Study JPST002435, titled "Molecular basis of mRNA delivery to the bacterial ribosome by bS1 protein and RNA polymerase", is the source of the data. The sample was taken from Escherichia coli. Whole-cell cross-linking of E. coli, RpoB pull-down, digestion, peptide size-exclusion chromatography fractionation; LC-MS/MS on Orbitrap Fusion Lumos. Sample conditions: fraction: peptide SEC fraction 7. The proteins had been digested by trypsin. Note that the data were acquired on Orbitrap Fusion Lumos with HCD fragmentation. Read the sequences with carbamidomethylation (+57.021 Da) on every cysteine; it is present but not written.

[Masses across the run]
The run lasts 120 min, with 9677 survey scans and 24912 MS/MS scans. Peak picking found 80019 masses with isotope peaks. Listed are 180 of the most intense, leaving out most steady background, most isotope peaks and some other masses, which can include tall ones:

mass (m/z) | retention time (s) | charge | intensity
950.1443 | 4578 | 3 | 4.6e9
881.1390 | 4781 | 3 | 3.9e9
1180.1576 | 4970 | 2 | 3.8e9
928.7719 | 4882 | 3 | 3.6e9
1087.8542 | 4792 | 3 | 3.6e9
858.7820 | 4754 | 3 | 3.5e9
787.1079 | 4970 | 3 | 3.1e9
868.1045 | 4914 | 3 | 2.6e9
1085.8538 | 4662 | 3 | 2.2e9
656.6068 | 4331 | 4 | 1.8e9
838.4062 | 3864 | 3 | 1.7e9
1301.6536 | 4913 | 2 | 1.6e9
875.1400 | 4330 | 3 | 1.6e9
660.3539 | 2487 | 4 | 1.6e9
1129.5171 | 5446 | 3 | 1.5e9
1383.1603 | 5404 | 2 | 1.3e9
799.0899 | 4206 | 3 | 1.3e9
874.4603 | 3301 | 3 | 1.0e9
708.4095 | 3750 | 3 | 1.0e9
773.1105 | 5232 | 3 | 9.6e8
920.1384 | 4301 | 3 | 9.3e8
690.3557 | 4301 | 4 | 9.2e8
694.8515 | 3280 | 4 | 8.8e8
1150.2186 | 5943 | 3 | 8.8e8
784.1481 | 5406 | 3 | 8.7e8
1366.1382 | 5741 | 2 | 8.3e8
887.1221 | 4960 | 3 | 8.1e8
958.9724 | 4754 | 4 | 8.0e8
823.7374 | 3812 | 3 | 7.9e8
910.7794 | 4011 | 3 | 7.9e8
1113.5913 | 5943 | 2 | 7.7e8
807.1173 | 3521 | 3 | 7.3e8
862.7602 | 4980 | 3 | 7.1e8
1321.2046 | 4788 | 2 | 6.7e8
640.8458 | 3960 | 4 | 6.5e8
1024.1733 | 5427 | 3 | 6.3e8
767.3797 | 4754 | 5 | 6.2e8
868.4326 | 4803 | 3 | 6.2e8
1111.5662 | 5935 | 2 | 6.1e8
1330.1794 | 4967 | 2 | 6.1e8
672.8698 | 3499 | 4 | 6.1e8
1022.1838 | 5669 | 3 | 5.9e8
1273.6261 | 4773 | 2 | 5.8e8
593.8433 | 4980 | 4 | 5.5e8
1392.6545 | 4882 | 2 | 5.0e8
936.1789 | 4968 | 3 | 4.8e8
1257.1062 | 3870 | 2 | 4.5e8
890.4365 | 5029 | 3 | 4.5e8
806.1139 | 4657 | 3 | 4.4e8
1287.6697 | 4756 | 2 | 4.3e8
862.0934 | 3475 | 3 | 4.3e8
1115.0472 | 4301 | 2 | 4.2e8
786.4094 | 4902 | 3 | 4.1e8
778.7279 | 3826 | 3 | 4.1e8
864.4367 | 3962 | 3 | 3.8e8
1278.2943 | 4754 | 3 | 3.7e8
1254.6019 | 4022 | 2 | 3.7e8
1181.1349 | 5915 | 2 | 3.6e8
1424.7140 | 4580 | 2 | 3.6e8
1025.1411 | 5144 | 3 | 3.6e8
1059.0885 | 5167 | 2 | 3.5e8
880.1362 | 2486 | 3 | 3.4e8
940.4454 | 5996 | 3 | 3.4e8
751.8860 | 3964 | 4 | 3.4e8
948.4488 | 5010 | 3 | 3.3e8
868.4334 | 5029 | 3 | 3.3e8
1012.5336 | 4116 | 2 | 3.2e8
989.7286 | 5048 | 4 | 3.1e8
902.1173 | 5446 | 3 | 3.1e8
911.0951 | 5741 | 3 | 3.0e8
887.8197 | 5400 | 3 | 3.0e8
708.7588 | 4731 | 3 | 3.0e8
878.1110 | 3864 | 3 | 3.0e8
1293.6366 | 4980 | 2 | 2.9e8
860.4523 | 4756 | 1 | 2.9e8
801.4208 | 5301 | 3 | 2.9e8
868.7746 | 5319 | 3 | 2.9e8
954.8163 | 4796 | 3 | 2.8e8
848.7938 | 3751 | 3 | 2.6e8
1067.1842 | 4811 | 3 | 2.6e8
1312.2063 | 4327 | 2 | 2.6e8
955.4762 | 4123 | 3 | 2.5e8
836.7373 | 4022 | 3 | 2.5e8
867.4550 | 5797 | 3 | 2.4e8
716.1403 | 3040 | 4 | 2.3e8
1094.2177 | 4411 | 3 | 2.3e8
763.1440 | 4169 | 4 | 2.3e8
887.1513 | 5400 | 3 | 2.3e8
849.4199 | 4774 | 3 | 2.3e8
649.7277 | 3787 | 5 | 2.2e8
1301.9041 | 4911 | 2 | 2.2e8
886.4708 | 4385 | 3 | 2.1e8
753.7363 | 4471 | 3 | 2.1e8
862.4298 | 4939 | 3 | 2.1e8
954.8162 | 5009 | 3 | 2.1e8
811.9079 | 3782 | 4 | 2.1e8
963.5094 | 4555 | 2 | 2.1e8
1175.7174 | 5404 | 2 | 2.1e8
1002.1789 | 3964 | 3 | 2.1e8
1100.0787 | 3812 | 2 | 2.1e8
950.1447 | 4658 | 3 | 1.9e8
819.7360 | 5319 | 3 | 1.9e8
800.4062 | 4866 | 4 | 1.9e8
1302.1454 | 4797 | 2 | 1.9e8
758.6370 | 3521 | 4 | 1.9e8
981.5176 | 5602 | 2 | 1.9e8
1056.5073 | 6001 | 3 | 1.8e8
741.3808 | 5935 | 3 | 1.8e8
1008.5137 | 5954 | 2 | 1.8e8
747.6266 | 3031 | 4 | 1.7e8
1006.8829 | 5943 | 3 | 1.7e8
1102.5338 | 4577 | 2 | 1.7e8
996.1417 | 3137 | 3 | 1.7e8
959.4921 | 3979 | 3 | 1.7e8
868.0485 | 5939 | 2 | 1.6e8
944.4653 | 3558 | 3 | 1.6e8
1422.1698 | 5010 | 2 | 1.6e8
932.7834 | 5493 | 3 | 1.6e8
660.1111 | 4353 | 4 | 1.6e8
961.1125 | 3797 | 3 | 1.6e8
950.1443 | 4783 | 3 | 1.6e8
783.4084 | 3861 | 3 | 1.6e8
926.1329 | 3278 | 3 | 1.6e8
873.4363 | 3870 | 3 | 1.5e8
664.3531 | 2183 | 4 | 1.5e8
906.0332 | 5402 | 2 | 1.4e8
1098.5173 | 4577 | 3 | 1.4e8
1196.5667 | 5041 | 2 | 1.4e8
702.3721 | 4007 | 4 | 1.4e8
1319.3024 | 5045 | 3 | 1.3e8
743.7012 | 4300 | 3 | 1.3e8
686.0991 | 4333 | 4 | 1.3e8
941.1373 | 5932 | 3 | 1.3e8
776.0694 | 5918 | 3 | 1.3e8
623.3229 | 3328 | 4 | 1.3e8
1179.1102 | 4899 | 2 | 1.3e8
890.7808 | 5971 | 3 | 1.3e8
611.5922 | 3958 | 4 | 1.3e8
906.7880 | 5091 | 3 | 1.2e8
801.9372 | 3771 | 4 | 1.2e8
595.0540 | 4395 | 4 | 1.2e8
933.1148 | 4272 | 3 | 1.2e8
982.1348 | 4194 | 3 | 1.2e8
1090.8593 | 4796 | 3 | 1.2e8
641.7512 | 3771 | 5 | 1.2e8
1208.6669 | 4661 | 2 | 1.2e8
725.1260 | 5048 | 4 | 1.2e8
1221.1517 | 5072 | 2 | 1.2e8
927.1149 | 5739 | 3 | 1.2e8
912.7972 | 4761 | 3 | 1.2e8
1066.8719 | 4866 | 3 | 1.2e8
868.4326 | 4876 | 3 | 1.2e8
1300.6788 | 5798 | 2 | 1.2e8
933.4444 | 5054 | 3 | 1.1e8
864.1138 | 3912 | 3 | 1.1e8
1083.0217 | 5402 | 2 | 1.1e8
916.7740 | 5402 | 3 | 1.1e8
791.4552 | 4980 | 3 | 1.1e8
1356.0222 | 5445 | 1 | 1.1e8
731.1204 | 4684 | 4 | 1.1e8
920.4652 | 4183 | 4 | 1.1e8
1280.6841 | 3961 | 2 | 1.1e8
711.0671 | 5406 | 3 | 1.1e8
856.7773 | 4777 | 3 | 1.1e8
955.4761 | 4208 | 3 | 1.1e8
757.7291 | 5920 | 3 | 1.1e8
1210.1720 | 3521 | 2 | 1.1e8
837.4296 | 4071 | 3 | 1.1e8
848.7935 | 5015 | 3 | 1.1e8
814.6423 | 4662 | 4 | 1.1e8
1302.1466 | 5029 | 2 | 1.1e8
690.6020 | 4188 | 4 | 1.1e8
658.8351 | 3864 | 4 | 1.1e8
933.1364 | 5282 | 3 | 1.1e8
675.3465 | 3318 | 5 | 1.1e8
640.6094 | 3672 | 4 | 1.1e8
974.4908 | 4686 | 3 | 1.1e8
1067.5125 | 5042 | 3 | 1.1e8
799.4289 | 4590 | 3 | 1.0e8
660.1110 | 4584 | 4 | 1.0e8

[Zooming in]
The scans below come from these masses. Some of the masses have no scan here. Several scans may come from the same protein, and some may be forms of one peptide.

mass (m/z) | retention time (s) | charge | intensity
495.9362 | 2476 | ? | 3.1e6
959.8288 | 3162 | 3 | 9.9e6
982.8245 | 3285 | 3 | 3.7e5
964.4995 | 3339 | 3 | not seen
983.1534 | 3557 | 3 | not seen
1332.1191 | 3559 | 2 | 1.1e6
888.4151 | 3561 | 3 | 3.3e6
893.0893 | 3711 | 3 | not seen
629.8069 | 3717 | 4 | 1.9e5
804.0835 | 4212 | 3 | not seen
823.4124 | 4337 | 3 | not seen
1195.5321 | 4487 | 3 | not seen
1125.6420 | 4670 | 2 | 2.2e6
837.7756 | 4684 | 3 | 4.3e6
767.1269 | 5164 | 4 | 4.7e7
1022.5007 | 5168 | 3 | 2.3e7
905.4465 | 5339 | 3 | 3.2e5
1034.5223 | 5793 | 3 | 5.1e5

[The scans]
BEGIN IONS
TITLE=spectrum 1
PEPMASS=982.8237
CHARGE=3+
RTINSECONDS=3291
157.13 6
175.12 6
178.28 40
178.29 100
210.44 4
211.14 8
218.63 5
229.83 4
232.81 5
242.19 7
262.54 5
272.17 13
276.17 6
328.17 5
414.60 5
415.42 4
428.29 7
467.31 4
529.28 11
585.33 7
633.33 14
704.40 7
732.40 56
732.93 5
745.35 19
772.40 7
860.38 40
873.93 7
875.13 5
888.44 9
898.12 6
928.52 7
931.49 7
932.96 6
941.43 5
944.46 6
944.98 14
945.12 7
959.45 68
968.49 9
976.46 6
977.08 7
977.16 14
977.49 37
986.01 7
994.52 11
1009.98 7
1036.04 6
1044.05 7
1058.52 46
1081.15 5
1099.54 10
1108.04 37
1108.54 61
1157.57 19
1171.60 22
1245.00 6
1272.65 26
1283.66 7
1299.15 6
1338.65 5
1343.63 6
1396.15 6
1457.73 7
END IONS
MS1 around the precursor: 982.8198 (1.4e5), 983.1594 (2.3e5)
Best hit: FKDEIVPVMTQSNGQTLVVDTDEQPR - 0.99
From: Probable acetyl-CoA acetyltransferase (yqeF, Q46939)
Matched peaks: 175.12 y1; 272.17 y2; 276.17 b2; 328.17 int. PVM; 529.28 y4; 633.33 b5; 704.40 a6; 732.40 b6; 745.35 y6; 860.38 y7; 888.44 b16^2; 928.52 b8; 941.43 y8-H2O; 944.46 y17^2; 944.98 b17^2; 959.45 y8; 977.16 parent-NH3^3; 977.49 parent-NH3^3 13C; 986.01 b18-NH3^2; 994.52 b18^2; 1009.98 y18^2; 1044.05 b19^2; 1058.52 y9; 1099.54 y20-NH3^2; 1108.04 y20^2; 1108.54 y20^2 13C; 1157.57 y21^2; 1171.60 y10; 1272.65 y11; 1457.73 y13

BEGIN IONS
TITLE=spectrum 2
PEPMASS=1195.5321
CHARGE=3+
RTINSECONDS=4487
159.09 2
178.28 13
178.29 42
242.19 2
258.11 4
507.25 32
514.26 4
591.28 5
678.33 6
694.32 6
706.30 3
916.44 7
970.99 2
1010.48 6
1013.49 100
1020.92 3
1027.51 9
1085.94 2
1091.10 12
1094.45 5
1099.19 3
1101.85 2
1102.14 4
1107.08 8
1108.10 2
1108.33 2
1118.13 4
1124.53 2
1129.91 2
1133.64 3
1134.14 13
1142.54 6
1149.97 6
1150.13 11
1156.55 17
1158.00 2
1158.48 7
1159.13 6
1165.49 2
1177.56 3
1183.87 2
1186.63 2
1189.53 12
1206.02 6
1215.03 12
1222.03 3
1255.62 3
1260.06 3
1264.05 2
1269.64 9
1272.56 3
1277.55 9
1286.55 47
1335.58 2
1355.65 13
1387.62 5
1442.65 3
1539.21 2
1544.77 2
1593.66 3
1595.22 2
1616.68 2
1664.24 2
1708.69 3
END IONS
Best hit: QEWQEENTLHEWDEGEFQLE[Methyl]PPLDTEEGR - 0.35 or anything else - 0.65
From: Acidic protein MsyB (msyB, P25738), if the peptide is right
Matched peaks: 159.09 Imm-W; 258.11 b2; 507.25 y9^2; 591.28 y5; 706.30 y6; 916.44 y8; 1013.49 y9; 1020.92 b16^2; 1085.94 b17-NH3^2; 1094.45 b17^2; 1149.97 b18-NH3^2; 1156.55 y10; 1158.48 b18^2; 1189.53 parent-H2O^3; 1206.02 b19-H2O^2; 1215.03 b19^2; 1269.64 y11; 1277.55 b10-H2O; 1286.55 b20^2; 1442.65 y24^2; 1544.77 y13; 1593.66 b12-NH3; 1664.24 y27^2; 1708.69 b13-NH3

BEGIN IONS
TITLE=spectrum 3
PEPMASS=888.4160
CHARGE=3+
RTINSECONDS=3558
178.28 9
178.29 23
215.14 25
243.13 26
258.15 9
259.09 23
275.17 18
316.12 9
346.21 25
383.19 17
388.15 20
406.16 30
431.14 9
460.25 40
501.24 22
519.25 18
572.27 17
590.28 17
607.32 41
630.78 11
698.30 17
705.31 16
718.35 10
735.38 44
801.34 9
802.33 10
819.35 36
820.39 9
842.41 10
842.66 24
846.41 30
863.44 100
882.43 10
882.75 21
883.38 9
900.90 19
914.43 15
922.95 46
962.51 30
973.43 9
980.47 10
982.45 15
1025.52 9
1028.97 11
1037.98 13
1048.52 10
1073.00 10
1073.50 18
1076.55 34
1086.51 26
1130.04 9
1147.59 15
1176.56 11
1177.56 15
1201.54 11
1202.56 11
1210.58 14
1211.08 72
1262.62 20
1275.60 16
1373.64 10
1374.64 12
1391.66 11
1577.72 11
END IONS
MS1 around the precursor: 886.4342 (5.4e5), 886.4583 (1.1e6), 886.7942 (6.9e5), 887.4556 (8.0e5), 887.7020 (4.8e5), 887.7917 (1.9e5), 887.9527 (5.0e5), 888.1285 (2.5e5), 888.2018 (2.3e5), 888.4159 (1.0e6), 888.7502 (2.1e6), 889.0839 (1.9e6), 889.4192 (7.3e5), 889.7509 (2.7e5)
Best hit: EEFLADNPGIDAEDANVQQFNAQK - 0.99
From: Acidic protein MsyB (msyB, P25738)
Matched peaks: 258.15 y2-NH3; 259.09 b2; 275.17 y2; 316.12 int. DAE; 346.21 y3; 383.19 int. PGID; 388.15 b3-H2O; 406.16 b3; 431.14 int. DAED; 460.25 y4; 501.24 b4-H2O; 519.25 b4; 572.27 b5-H2O; 590.28 b5; 607.32 y5; 705.31 b6; 718.35 y6-NH3; 735.38 y6; 801.34 b7-H2O; 802.33 b7-NH3; 819.35 b7; 846.41 y7-NH3; 863.44 y7; 914.43 y17-NH3^2; 922.95 y17^2; 962.51 y8; 973.43 b9; 1028.97 y19-NH3^2; 1073.00 y20^2; 1073.50 y20^2 13C; 1076.55 y9; 1086.51 b10; 1147.59 y10; 1201.54 b11; 1262.62 y11; 1373.64 y12-H2O; 1374.64 y12-NH3; 1391.66 y12; 1577.72 y14

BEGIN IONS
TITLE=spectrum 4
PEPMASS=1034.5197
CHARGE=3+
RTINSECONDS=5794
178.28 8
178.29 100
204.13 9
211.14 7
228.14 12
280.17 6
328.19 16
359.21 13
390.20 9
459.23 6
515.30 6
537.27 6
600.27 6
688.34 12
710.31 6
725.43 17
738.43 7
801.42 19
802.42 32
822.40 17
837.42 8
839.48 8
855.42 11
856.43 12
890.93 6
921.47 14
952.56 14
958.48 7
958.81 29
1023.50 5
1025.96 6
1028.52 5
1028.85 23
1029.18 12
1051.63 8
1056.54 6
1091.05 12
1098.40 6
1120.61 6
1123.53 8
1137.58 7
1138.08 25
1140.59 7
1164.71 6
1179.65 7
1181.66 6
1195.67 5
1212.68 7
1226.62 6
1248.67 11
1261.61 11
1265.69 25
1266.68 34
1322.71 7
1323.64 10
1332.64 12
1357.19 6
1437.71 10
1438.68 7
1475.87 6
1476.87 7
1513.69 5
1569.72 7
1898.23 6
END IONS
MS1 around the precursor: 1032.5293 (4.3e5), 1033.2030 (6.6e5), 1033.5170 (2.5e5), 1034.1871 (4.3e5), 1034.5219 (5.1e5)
Best hit: QQATRPIEVIEGPLMDGMN[Deamidated]VVGDLFGEGK - 0.80 or anything else - 0.20
From: Methionine synthase (metH, P13009), if the peptide is right
Matched peaks: 204.13 y2; 390.20 y4; 537.27 y5; 822.40 y8; 921.47 y9; 1028.52 parent-H2O^3; 1028.85 parent-NH3^3; 1091.05 b20^2; 1140.59 b21^2; 1226.62 b23^2; 1248.67 b11-NH3; 1265.69 b11; 1266.68 b11 13C; 1322.71 b12; 1323.64 y13; 1438.68 y14; 1569.72 y15

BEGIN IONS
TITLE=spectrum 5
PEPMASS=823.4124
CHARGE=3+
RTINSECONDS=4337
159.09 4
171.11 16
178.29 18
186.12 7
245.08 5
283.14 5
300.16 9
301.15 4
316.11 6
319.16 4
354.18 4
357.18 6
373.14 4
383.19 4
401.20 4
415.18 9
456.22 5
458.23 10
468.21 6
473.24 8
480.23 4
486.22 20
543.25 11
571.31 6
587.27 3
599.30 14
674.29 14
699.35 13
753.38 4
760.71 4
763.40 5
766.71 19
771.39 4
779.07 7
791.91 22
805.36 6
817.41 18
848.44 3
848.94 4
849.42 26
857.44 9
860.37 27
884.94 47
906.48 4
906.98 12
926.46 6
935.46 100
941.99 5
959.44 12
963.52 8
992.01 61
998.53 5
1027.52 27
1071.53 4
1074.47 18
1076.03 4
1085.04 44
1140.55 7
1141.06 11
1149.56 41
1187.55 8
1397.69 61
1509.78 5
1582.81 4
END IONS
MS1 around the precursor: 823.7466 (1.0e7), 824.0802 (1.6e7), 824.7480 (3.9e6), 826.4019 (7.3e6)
Best hit: GIEDALTADGKPLLDVWMSHGDK - 0.99
From: GMP synthase [glutamine-hydrolyzing] (guaA, P04079)
Matched peaks: 159.09 Imm-W; 171.11 b2; 186.12 int. GK; 245.08 int. ED; 300.16 b3; 301.15 y3-H2O; 316.11 int. EDA; 319.16 y3; 401.20 int. DALT; 415.18 b4; 456.22 y4; 458.23 a5; 468.21 b5-H2O; 480.23 y8^2; 486.22 b5; 543.25 y5; 571.31 a6; 599.30 b6; 674.29 y6; 699.35 y12^2; 753.38 b8-H2O; 763.40 y13^2; 766.71 y21^3; 771.39 b8; 791.91 y14^2; 817.41 parent-H2O^3; 849.42 y15^2; 860.37 y7; 884.94 y16^2; 926.46 y17-H2O^2; 935.46 y17^2; 959.44 y8; 992.01 y18^2; 1027.52 y19^2; 1071.53 b11; 1074.47 y9; 1076.03 y20-H2O^2; 1085.04 y20^2; 1140.55 y21-H2O^2; 1141.06 y21-NH3^2; 1149.56 y21^2; 1187.55 y10; 1397.69 y12; 1509.78 b15; 1582.81 y14

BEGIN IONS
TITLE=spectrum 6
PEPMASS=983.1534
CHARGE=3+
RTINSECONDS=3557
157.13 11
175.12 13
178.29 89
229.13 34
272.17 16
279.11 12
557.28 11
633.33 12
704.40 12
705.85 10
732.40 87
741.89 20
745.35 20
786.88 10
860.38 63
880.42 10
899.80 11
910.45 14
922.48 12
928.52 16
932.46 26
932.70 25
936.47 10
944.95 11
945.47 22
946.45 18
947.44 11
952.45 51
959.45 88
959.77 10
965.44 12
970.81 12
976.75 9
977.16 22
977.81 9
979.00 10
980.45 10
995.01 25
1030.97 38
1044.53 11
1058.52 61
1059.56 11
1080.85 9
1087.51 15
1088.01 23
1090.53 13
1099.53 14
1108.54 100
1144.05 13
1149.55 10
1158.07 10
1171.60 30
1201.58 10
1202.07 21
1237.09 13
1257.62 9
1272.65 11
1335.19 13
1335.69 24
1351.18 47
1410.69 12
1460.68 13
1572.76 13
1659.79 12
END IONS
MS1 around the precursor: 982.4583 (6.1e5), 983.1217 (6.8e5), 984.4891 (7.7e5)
Relative to scan 1, the neutral mass is about 0.99 Da heavier. Recurring here: scan 1's y1, y2, y6, y7, y8, y9, y10 and y11. Moved by the same mass, divided by the ion's charge: scan 1's b17^2 to 945.47, b18^2 to 995.01, y17^2 to 944.95, y20^2 to 1108.54, y21^2 to 1158.07.
Best hit: FKDEIVPVMTQSN[Deamidated]GQTLVVDTDEQPR - 0.90 or FKDEIVPVMTQSNGQ[Deamidated]TLVVDTDEQPR - 0.05
Same sequence; the site is what is uncertain.
From: Probable acetyl-CoA acetyltransferase (yqeF, Q46939)
Matched peaks, assuming the first: 175.12 y1; 272.17 y2; 557.28 int. PVMTQ; 633.33 b5; 704.40 a6; 732.40 b6; 745.35 y6; 786.88 y14^2; 860.38 y7; 880.42 b16-NH3^2; 928.52 b8; 936.47 b17-H2O^2; 944.95 y17^2; 945.47 b17^2; 959.45 y8; 977.16 parent-H2O^3; 995.01 b18^2; 1058.52 y9; 1059.56 b9; 1099.53 y20-H2O^2; 1108.54 y20^2; 1149.55 y21-NH3^2; 1158.07 y21^2; 1171.60 y10; 1201.58 b22-NH3^2; 1202.07 b22-NH3^2 13C; 1272.65 y11; 1572.76 y14; 1659.79 y15

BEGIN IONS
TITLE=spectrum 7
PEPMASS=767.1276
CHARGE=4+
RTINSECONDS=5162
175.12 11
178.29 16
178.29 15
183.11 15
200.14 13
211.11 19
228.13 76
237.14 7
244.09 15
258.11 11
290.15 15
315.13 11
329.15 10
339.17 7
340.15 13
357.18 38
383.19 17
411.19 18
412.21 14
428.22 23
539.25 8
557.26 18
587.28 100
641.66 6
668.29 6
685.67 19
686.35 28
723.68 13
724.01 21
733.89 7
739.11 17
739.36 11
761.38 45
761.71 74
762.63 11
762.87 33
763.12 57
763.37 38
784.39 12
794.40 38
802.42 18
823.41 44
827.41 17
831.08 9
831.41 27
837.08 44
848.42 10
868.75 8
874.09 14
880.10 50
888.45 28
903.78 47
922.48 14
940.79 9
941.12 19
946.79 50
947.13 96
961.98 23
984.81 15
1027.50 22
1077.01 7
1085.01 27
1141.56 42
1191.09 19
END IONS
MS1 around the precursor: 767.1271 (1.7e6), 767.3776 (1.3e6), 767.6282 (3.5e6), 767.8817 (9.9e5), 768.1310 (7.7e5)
Best hit: LNEAEQVLDMFGDHFGLNIVHVPAEDR - 0.99
From: GMP synthase [glutamine-hydrolyzing] (guaA, P04079)
Matched peaks: 175.12 y1; 200.14 a2; 211.11 b2-NH3; 228.13 b2; 237.14 int. VH; 244.09 int. NE; 258.11 int. EQ; 290.15 y2; 315.13 int. NEA; 329.15 int. AEQ; 339.17 b3-H2O; 340.15 b3-NH3; 357.18 b3; 411.19 b4-NH3; 412.21 y7^2; 428.22 b4; 539.25 b5-H2O; 557.26 b5; 587.28 y5; 641.66 y17^3; 668.29 b6-NH3; 686.35 y6; 723.68 y19^3; 724.01 y19^3 13C; 733.89 y13^2; 761.38 y20^3; 761.71 y20^3 13C; 762.63 parent-H2O^4; 762.87 parent-NH3^4; 763.12 parent-NH3^4 13C; 763.37 parent-NH3^4 13C2; 784.39 b7; 794.40 y21^3; 802.42 y14^2; 823.41 y7; 837.08 y22^3; 880.10 y23^3; 888.45 y16^2; 903.78 y24^3; 922.48 y8; 946.79 y25^3; 947.13 y25^3 13C; 961.98 y17^2; 984.81 y26^3; 1027.50 y18^2; 1085.01 y19^2; 1141.56 y20^2; 1191.09 y21^2

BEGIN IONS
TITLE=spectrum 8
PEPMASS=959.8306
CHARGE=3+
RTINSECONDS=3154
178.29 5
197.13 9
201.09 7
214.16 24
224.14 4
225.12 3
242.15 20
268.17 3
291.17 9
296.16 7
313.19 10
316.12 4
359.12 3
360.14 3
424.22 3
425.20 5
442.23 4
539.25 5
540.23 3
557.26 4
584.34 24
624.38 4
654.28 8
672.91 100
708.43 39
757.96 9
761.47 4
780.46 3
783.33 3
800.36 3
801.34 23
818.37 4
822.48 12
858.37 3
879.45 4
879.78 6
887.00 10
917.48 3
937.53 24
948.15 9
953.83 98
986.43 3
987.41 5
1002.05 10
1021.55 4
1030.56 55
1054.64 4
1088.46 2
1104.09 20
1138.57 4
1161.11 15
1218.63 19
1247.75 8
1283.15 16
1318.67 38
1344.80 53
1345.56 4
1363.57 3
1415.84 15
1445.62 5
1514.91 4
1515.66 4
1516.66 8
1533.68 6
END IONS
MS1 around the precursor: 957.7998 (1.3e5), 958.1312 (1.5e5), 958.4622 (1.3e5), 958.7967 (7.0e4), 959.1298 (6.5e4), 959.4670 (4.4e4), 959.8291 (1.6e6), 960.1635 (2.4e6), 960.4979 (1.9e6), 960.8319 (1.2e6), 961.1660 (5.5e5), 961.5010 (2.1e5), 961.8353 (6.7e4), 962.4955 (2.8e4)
Best hit: QLAEDNFGETEEVAPPTLRPVPPVSGK - 0.99
From: PEP-dependent dihydroxyacetone kinase, phosphoryl donor subunit DhaM (dhaM, P37349)
Matched peaks: 197.13 int. PV; 201.09 int. AE; 214.16 a2; 224.14 b2-H2O; 225.12 b2-NH3; 242.15 b2; 268.17 int. VAP; 291.17 y3; 296.16 b3-NH3; 313.19 b3; 316.12 int. AED; 359.12 int. EDN; 360.14 int. ETE; 424.22 b4-H2O; 425.20 b4-NH3; 442.23 b4; 539.25 b5-H2O; 540.23 b5-NH3; 557.26 b5; 584.34 y6; 624.38 y12^2; 654.28 b6-NH3; 672.91 y13^2; 708.43 y14^2; 757.96 y15^2; 780.46 y8; 800.36 b7-H2O; 801.34 b7-NH3; 818.37 b7; 822.48 y16^2; 858.37 b8-NH3; 879.45 y25^3; 879.78 y25^3 13C; 887.00 y17^2; 937.53 y18^2; 953.83 parent-H2O^3; 986.43 b9-H2O; 987.41 b9-NH3; 1002.05 y19^2; 1021.55 y20-H2O^2; 1030.56 y20^2; 1088.46 b10-NH3; 1104.09 y21^2; 1138.57 b21-H2O^2; 1161.11 y22^2; 1218.63 y23^2; 1247.75 y12; 1283.15 y24^2; 1318.67 y25^2; 1344.80 y13; 1345.56 b12-H2O; 1363.57 b12; 1415.84 y14; 1445.62 b13-NH3; 1514.91 y15; 1515.66 b14-H2O; 1516.66 b14-NH3; 1533.68 b14

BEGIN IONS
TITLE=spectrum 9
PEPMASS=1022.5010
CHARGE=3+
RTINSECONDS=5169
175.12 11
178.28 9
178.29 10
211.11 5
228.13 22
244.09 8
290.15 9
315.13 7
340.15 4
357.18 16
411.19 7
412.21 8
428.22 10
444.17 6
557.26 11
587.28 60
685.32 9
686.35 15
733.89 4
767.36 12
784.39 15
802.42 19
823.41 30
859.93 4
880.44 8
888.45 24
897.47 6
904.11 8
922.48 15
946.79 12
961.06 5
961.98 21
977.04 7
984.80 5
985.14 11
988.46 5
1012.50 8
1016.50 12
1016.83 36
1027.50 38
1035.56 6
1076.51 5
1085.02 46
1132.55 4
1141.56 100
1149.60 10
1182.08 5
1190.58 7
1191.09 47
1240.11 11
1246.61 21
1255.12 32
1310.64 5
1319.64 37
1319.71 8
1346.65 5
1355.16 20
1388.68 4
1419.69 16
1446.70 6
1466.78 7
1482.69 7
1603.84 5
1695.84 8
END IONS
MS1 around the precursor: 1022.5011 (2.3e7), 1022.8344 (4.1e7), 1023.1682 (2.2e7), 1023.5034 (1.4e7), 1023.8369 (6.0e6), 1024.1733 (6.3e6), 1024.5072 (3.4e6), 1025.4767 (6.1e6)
Same neutral mass as scan 7, in a different charge state and at about the same time. Shared peaks include that scan's y16^2, y17^2, y18^2, y19^2, y20^2, y21^2, y25^3 and y26^3.
Best hit: LNEAEQVLDMFGDHFGLNIVHVPAEDR - 0.99
From: GMP synthase [glutamine-hydrolyzing] (guaA, P04079)
Matched peaks: 175.12 y1; 211.11 b2-NH3; 228.13 b2; 244.09 int. NE; 290.15 y2; 315.13 int. NEA; 340.15 b3-NH3; 357.18 b3; 411.19 b4-NH3; 412.21 y7^2; 428.22 b4; 444.17 int. NEAE; 557.26 b5; 587.28 y5; 685.32 b6; 686.35 y6; 733.89 y13^2; 767.36 b7-NH3; 784.39 b7; 802.42 y14^2; 823.41 y7; 859.93 y15^2; 880.44 b8-NH3; 888.45 y16^2; 897.47 b8; 922.48 y8; 946.79 y25^3; 961.98 y17^2; 984.80 y26^3; 985.14 y26^3 13C; 1012.50 b9; 1016.50 parent-H2O^3; 1016.83 parent-NH3^3; 1027.50 y18^2; 1035.56 y9; 1076.51 y19-NH3^2; 1085.02 y19^2; 1132.55 y20-H2O^2; 1141.56 y20^2; 1149.60 y10; 1190.58 b21^2; 1191.09 y21^2; 1240.11 b22^2; 1246.61 y22-NH3^2; 1255.12 y22^2; 1310.64 y23-H2O^2; 1319.64 y23^2; 1319.71 y12; 1346.65 y24-NH3^2; 1355.16 y24^2; 1388.68 b25^2; 1419.69 y25^2; 1466.78 y13; 1603.84 y14

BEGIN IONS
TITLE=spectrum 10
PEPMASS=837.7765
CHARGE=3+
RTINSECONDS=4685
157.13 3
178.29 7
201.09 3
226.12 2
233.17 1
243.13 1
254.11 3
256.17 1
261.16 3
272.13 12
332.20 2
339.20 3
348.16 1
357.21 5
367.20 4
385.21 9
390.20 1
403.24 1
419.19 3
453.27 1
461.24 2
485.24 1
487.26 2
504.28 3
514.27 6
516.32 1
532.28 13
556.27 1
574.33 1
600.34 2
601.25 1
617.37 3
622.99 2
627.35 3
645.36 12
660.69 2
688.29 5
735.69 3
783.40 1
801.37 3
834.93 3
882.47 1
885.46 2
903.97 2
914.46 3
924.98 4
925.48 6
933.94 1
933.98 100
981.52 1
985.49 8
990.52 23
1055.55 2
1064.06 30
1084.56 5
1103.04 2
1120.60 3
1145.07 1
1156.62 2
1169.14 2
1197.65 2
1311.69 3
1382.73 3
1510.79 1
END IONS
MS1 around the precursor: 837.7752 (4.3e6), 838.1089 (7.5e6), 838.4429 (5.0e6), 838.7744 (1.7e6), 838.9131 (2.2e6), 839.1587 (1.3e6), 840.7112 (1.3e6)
Best hit: EAAIFLPTGTQANLVALLSHCER - 0.99
From: Low specificity L-threonine aldolase (ltaE, P58319)
Matched peaks: 201.09 b2; 233.17 int. IF-CO; 254.11 b3-H2O; 256.17 int. AAI; 261.16 int. IF; 272.13 b3; 332.20 int. AIF; 357.21 a4; 367.20 b4-H2O; 385.21 b4; 403.24 int. AAIF; 485.24 int. PTGTQ; 504.28 a5; 514.27 b5-H2O; 532.28 b5; 556.27 int. PTGTQA; 601.25 y4; 617.37 a6; 627.35 b6-H2O; 645.36 b6; 688.29 y5; 801.37 y6; 834.93 y15^2; 882.47 b9-H2O; 885.46 y16^2; 914.46 y7; 924.98 y17-H2O^2; 925.48 y17-NH3^2; 933.98 y17^2; 981.52 y18-H2O^2; 985.49 y8; 990.52 y18^2; 1055.55 y19-NH3^2; 1064.06 y19^2; 1084.56 y9; 1120.60 y20^2; 1197.65 y10; 1311.69 y11; 1382.73 y12; 1510.79 y13

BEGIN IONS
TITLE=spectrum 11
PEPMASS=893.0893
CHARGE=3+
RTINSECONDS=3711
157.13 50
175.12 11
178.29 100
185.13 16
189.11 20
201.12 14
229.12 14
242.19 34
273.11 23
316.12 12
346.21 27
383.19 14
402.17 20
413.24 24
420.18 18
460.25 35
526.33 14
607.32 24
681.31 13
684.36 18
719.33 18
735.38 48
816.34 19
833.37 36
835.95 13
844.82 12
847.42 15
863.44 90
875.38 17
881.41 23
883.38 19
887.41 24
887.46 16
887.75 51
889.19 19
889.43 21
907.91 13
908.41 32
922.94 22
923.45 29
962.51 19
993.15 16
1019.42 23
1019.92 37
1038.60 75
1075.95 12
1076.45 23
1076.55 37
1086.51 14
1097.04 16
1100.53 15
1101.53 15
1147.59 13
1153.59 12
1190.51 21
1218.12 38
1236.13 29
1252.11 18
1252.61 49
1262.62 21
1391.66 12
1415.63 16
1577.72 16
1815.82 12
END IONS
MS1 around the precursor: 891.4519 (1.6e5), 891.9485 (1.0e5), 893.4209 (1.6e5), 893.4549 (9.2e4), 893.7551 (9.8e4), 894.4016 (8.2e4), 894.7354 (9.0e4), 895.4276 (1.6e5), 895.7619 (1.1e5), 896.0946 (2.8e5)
Best hit: E[Methyl]EFLADNPGIDAEDANVQQFNAQK - 0.45 or EE[Methyl]FLADNPGIDAEDANVQQFNAQK - 0.45
Same sequence; the site is what is uncertain.
From: Acidic protein MsyB (msyB, P25738)
Matched peaks, assuming the first: 273.11 b2; 316.12 int. DAE; 346.21 y3; 383.19 int. PGID; 402.17 b3-H2O; 420.18 b3; 460.25 y4; 607.32 y5; 719.33 b6; 735.38 y6; 816.34 b7-NH3; 833.37 b7; 863.44 y7; 887.41 parent-NH3^3; 887.75 parent-NH3^3 13C; 922.94 y17^2; 923.45 y17^2 13C; 962.51 y8; 1076.55 y9; 1100.53 b10; 1101.53 b10 13C; 1147.59 y10; 1262.62 y11; 1391.66 y12; 1415.63 b13; 1577.72 y14

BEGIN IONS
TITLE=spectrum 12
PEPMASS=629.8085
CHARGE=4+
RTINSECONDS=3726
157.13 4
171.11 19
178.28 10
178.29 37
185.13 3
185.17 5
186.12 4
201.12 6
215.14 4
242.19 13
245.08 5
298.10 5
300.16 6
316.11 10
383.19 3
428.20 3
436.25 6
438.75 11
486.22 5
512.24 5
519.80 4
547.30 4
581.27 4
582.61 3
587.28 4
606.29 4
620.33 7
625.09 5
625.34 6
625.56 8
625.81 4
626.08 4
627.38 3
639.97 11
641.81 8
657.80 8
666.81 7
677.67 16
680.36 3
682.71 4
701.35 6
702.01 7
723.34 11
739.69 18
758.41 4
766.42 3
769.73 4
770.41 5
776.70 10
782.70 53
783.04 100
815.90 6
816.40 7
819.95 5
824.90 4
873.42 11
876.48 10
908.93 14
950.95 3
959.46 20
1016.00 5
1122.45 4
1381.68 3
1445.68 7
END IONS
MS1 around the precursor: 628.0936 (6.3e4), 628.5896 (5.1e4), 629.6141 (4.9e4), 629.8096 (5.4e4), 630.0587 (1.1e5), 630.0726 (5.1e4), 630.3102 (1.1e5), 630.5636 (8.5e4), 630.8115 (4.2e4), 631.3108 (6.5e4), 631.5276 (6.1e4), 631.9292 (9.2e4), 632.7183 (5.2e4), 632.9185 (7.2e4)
Best hit: none found

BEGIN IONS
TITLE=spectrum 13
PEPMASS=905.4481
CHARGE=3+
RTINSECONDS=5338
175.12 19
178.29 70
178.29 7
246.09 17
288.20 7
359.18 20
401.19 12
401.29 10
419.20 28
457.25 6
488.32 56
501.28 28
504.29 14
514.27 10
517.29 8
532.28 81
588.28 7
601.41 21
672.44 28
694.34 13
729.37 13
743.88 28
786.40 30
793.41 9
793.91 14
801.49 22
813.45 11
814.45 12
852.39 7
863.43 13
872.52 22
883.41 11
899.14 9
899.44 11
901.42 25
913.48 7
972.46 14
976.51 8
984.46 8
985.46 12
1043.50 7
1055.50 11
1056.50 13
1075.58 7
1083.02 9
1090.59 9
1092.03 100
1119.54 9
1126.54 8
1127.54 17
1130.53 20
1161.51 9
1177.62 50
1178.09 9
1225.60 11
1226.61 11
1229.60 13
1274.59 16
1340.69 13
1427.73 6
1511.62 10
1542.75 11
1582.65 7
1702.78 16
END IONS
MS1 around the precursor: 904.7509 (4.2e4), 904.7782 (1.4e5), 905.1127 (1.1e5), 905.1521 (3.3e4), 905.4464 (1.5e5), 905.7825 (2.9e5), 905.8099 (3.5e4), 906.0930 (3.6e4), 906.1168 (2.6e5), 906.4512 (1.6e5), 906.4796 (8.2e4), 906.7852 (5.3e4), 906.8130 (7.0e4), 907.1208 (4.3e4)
Best hit: LM[Oxidation]SAIPLNGVCDSYSW[Dioxidation]AEAISLLR - 0.90
From: Uridylate kinase (pyrH, P0A7F1)
Matched peaks: 175.12 y1; 288.20 y2; 401.19 b4-H2O; 401.29 y3; 419.20 b4; 488.32 y4; 504.29 a5; 514.27 b5-H2O; 532.28 b5; 601.41 y5; 672.44 y6; 801.49 y7; 872.52 y8; 899.44 parent-H2O^3; 901.42 y15^2; 913.48 b9; 1043.50 y18^2; 1083.02 y19-H2O^2; 1090.59 y9; 1092.03 y19^2; 1177.62 y10; 1340.69 y11; 1427.73 y12; 1542.75 y13; 1702.78 y14

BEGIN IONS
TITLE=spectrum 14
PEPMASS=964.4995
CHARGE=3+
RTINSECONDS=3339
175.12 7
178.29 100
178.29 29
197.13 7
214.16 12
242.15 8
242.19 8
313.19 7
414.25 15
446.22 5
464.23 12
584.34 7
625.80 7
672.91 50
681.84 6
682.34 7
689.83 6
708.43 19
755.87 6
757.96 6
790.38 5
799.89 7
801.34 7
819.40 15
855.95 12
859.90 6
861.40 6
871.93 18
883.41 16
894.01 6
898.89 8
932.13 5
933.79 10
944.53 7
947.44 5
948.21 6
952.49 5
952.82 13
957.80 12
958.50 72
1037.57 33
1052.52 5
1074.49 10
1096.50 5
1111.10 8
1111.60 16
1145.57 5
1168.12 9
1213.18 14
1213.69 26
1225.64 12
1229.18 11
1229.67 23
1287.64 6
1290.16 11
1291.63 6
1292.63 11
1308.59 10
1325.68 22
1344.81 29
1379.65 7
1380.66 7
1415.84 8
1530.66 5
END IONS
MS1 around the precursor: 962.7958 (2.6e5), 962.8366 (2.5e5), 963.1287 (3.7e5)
Best hit: QLAEDNFGETE[Methyl]EVAPPTLRPVPPVSGK - 0.20 or QLAEDNFGETEE[Methyl]VAPPTLRPVPPVSGK - 0.20 or anything else - 0.60
Same sequence; the site is what is uncertain.
From: PEP-dependent dihydroxyacetone kinase, phosphoryl donor subunit DhaM (dhaM, P37349), if the peptide is right
Matched peaks, assuming the first: 197.13 int. PV; 214.16 a2; 242.15 b2; 313.19 b3; 584.34 y6; 672.91 y13^2; 708.43 y14^2; 757.96 y15^2; 801.34 b7-NH3; 894.01 y17^2; 944.53 y18^2; 958.50 parent-H2O^3; 1037.57 y20^2; 1111.10 y21^2; 1111.60 y21^2 13C; 1145.57 b21-H2O^2; 1168.12 y22^2; 1225.64 y23^2; 1290.16 y24^2; 1325.68 y25^2; 1344.81 y13; 1415.84 y14; 1530.66 b14-NH3

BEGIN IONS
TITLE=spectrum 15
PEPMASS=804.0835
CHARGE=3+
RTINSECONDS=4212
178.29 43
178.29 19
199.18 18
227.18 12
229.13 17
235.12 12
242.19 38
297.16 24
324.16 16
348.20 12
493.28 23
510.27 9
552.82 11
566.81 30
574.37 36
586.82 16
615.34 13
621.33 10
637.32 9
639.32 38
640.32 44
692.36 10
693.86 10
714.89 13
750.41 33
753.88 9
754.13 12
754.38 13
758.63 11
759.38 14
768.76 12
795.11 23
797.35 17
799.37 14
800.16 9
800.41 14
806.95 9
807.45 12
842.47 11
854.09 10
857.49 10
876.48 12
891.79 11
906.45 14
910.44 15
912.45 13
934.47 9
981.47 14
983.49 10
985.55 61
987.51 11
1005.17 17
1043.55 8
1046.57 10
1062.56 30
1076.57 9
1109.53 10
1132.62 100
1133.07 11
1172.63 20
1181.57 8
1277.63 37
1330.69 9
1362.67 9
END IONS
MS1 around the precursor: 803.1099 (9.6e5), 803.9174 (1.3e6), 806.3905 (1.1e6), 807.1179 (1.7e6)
Best hit: QAVAYLEPFIEASKEQGKTN[Deamidated]GK selected as M+1 - 0.30 or LYIERSLSVNTAAAGGNASLMTIG selected as M+1 - 0.20 or QAVAYLEPFIEASKEQ[Deamidated]GKTNGK selected as M+1 - 0.05 or anything else - 0.45
From: Methionine synthase (metH, P13009), if the peptide is right
Matched peaks, assuming the first: 639.32 y12^2; 1132.62 b10; 1277.63 y12

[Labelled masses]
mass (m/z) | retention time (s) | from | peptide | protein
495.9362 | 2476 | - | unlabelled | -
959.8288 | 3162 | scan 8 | QLAEDNFGETEEVAPPTLRPVPPVSGK | dhaM
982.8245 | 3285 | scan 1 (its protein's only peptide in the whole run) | FKDEIVPVMTQSNGQTLVVDTDEQPR | yqeF (rests on one peptide)
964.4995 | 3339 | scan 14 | QLAEDNFGETE[Methyl]EVAPPTLRPVPPVSGK (only a guess) | dhaM, if the peptide is right
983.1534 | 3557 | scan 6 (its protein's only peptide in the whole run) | FKDEIVPVMTQSN[Deamidated]GQTLVVDTDEQPR (site uncertain) | yqeF (rests on one peptide)
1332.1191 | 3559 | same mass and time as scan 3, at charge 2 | EEFLADNPGIDAEDANVQQFNAQK | msyB
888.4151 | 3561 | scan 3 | EEFLADNPGIDAEDANVQQFNAQK | msyB
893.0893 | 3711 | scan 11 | E[Methyl]EFLADNPGIDAEDANVQQFNAQK (site uncertain) | msyB
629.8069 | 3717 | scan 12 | unlabelled | -
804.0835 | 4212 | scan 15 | QAVAYLEPFIEASKEQGKTN[Deamidated]GK selected as M+1 (only a guess) | metH, if the peptide is right
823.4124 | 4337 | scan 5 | GIEDALTADGKPLLDVWMSHGDK | guaA
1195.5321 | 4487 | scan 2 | QEWQEENTLHEWDEGEFQLE[Methyl]PPLDTEEGR (only a guess) | msyB, if the peptide is right
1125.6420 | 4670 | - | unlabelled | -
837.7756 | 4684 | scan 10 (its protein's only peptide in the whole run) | EAAIFLPTGTQANLVALLSHCER | ltaE (rests on one peptide)
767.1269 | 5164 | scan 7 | LNEAEQVLDMFGDHFGLNIVHVPAEDR | guaA
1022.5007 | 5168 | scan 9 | LNEAEQVLDMFGDHFGLNIVHVPAEDR | guaA
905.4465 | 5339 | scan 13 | LM[Oxidation]SAIPLNGVCDSYSW[Dioxidation]AEAISLLR | pyrH
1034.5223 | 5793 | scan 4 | QQATRPIEVIEGPLMDGMN[Deamidated]VVGDLFGEGK (uncertain) | metH, if the peptide is right

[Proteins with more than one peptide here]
- Scans 5, 7 and 9: 2 peptides of GMP synthase [glutamine-hydrolyzing] (guaA, P04079). These scans cover residues 124-146 and 267-293 of its 525 residues.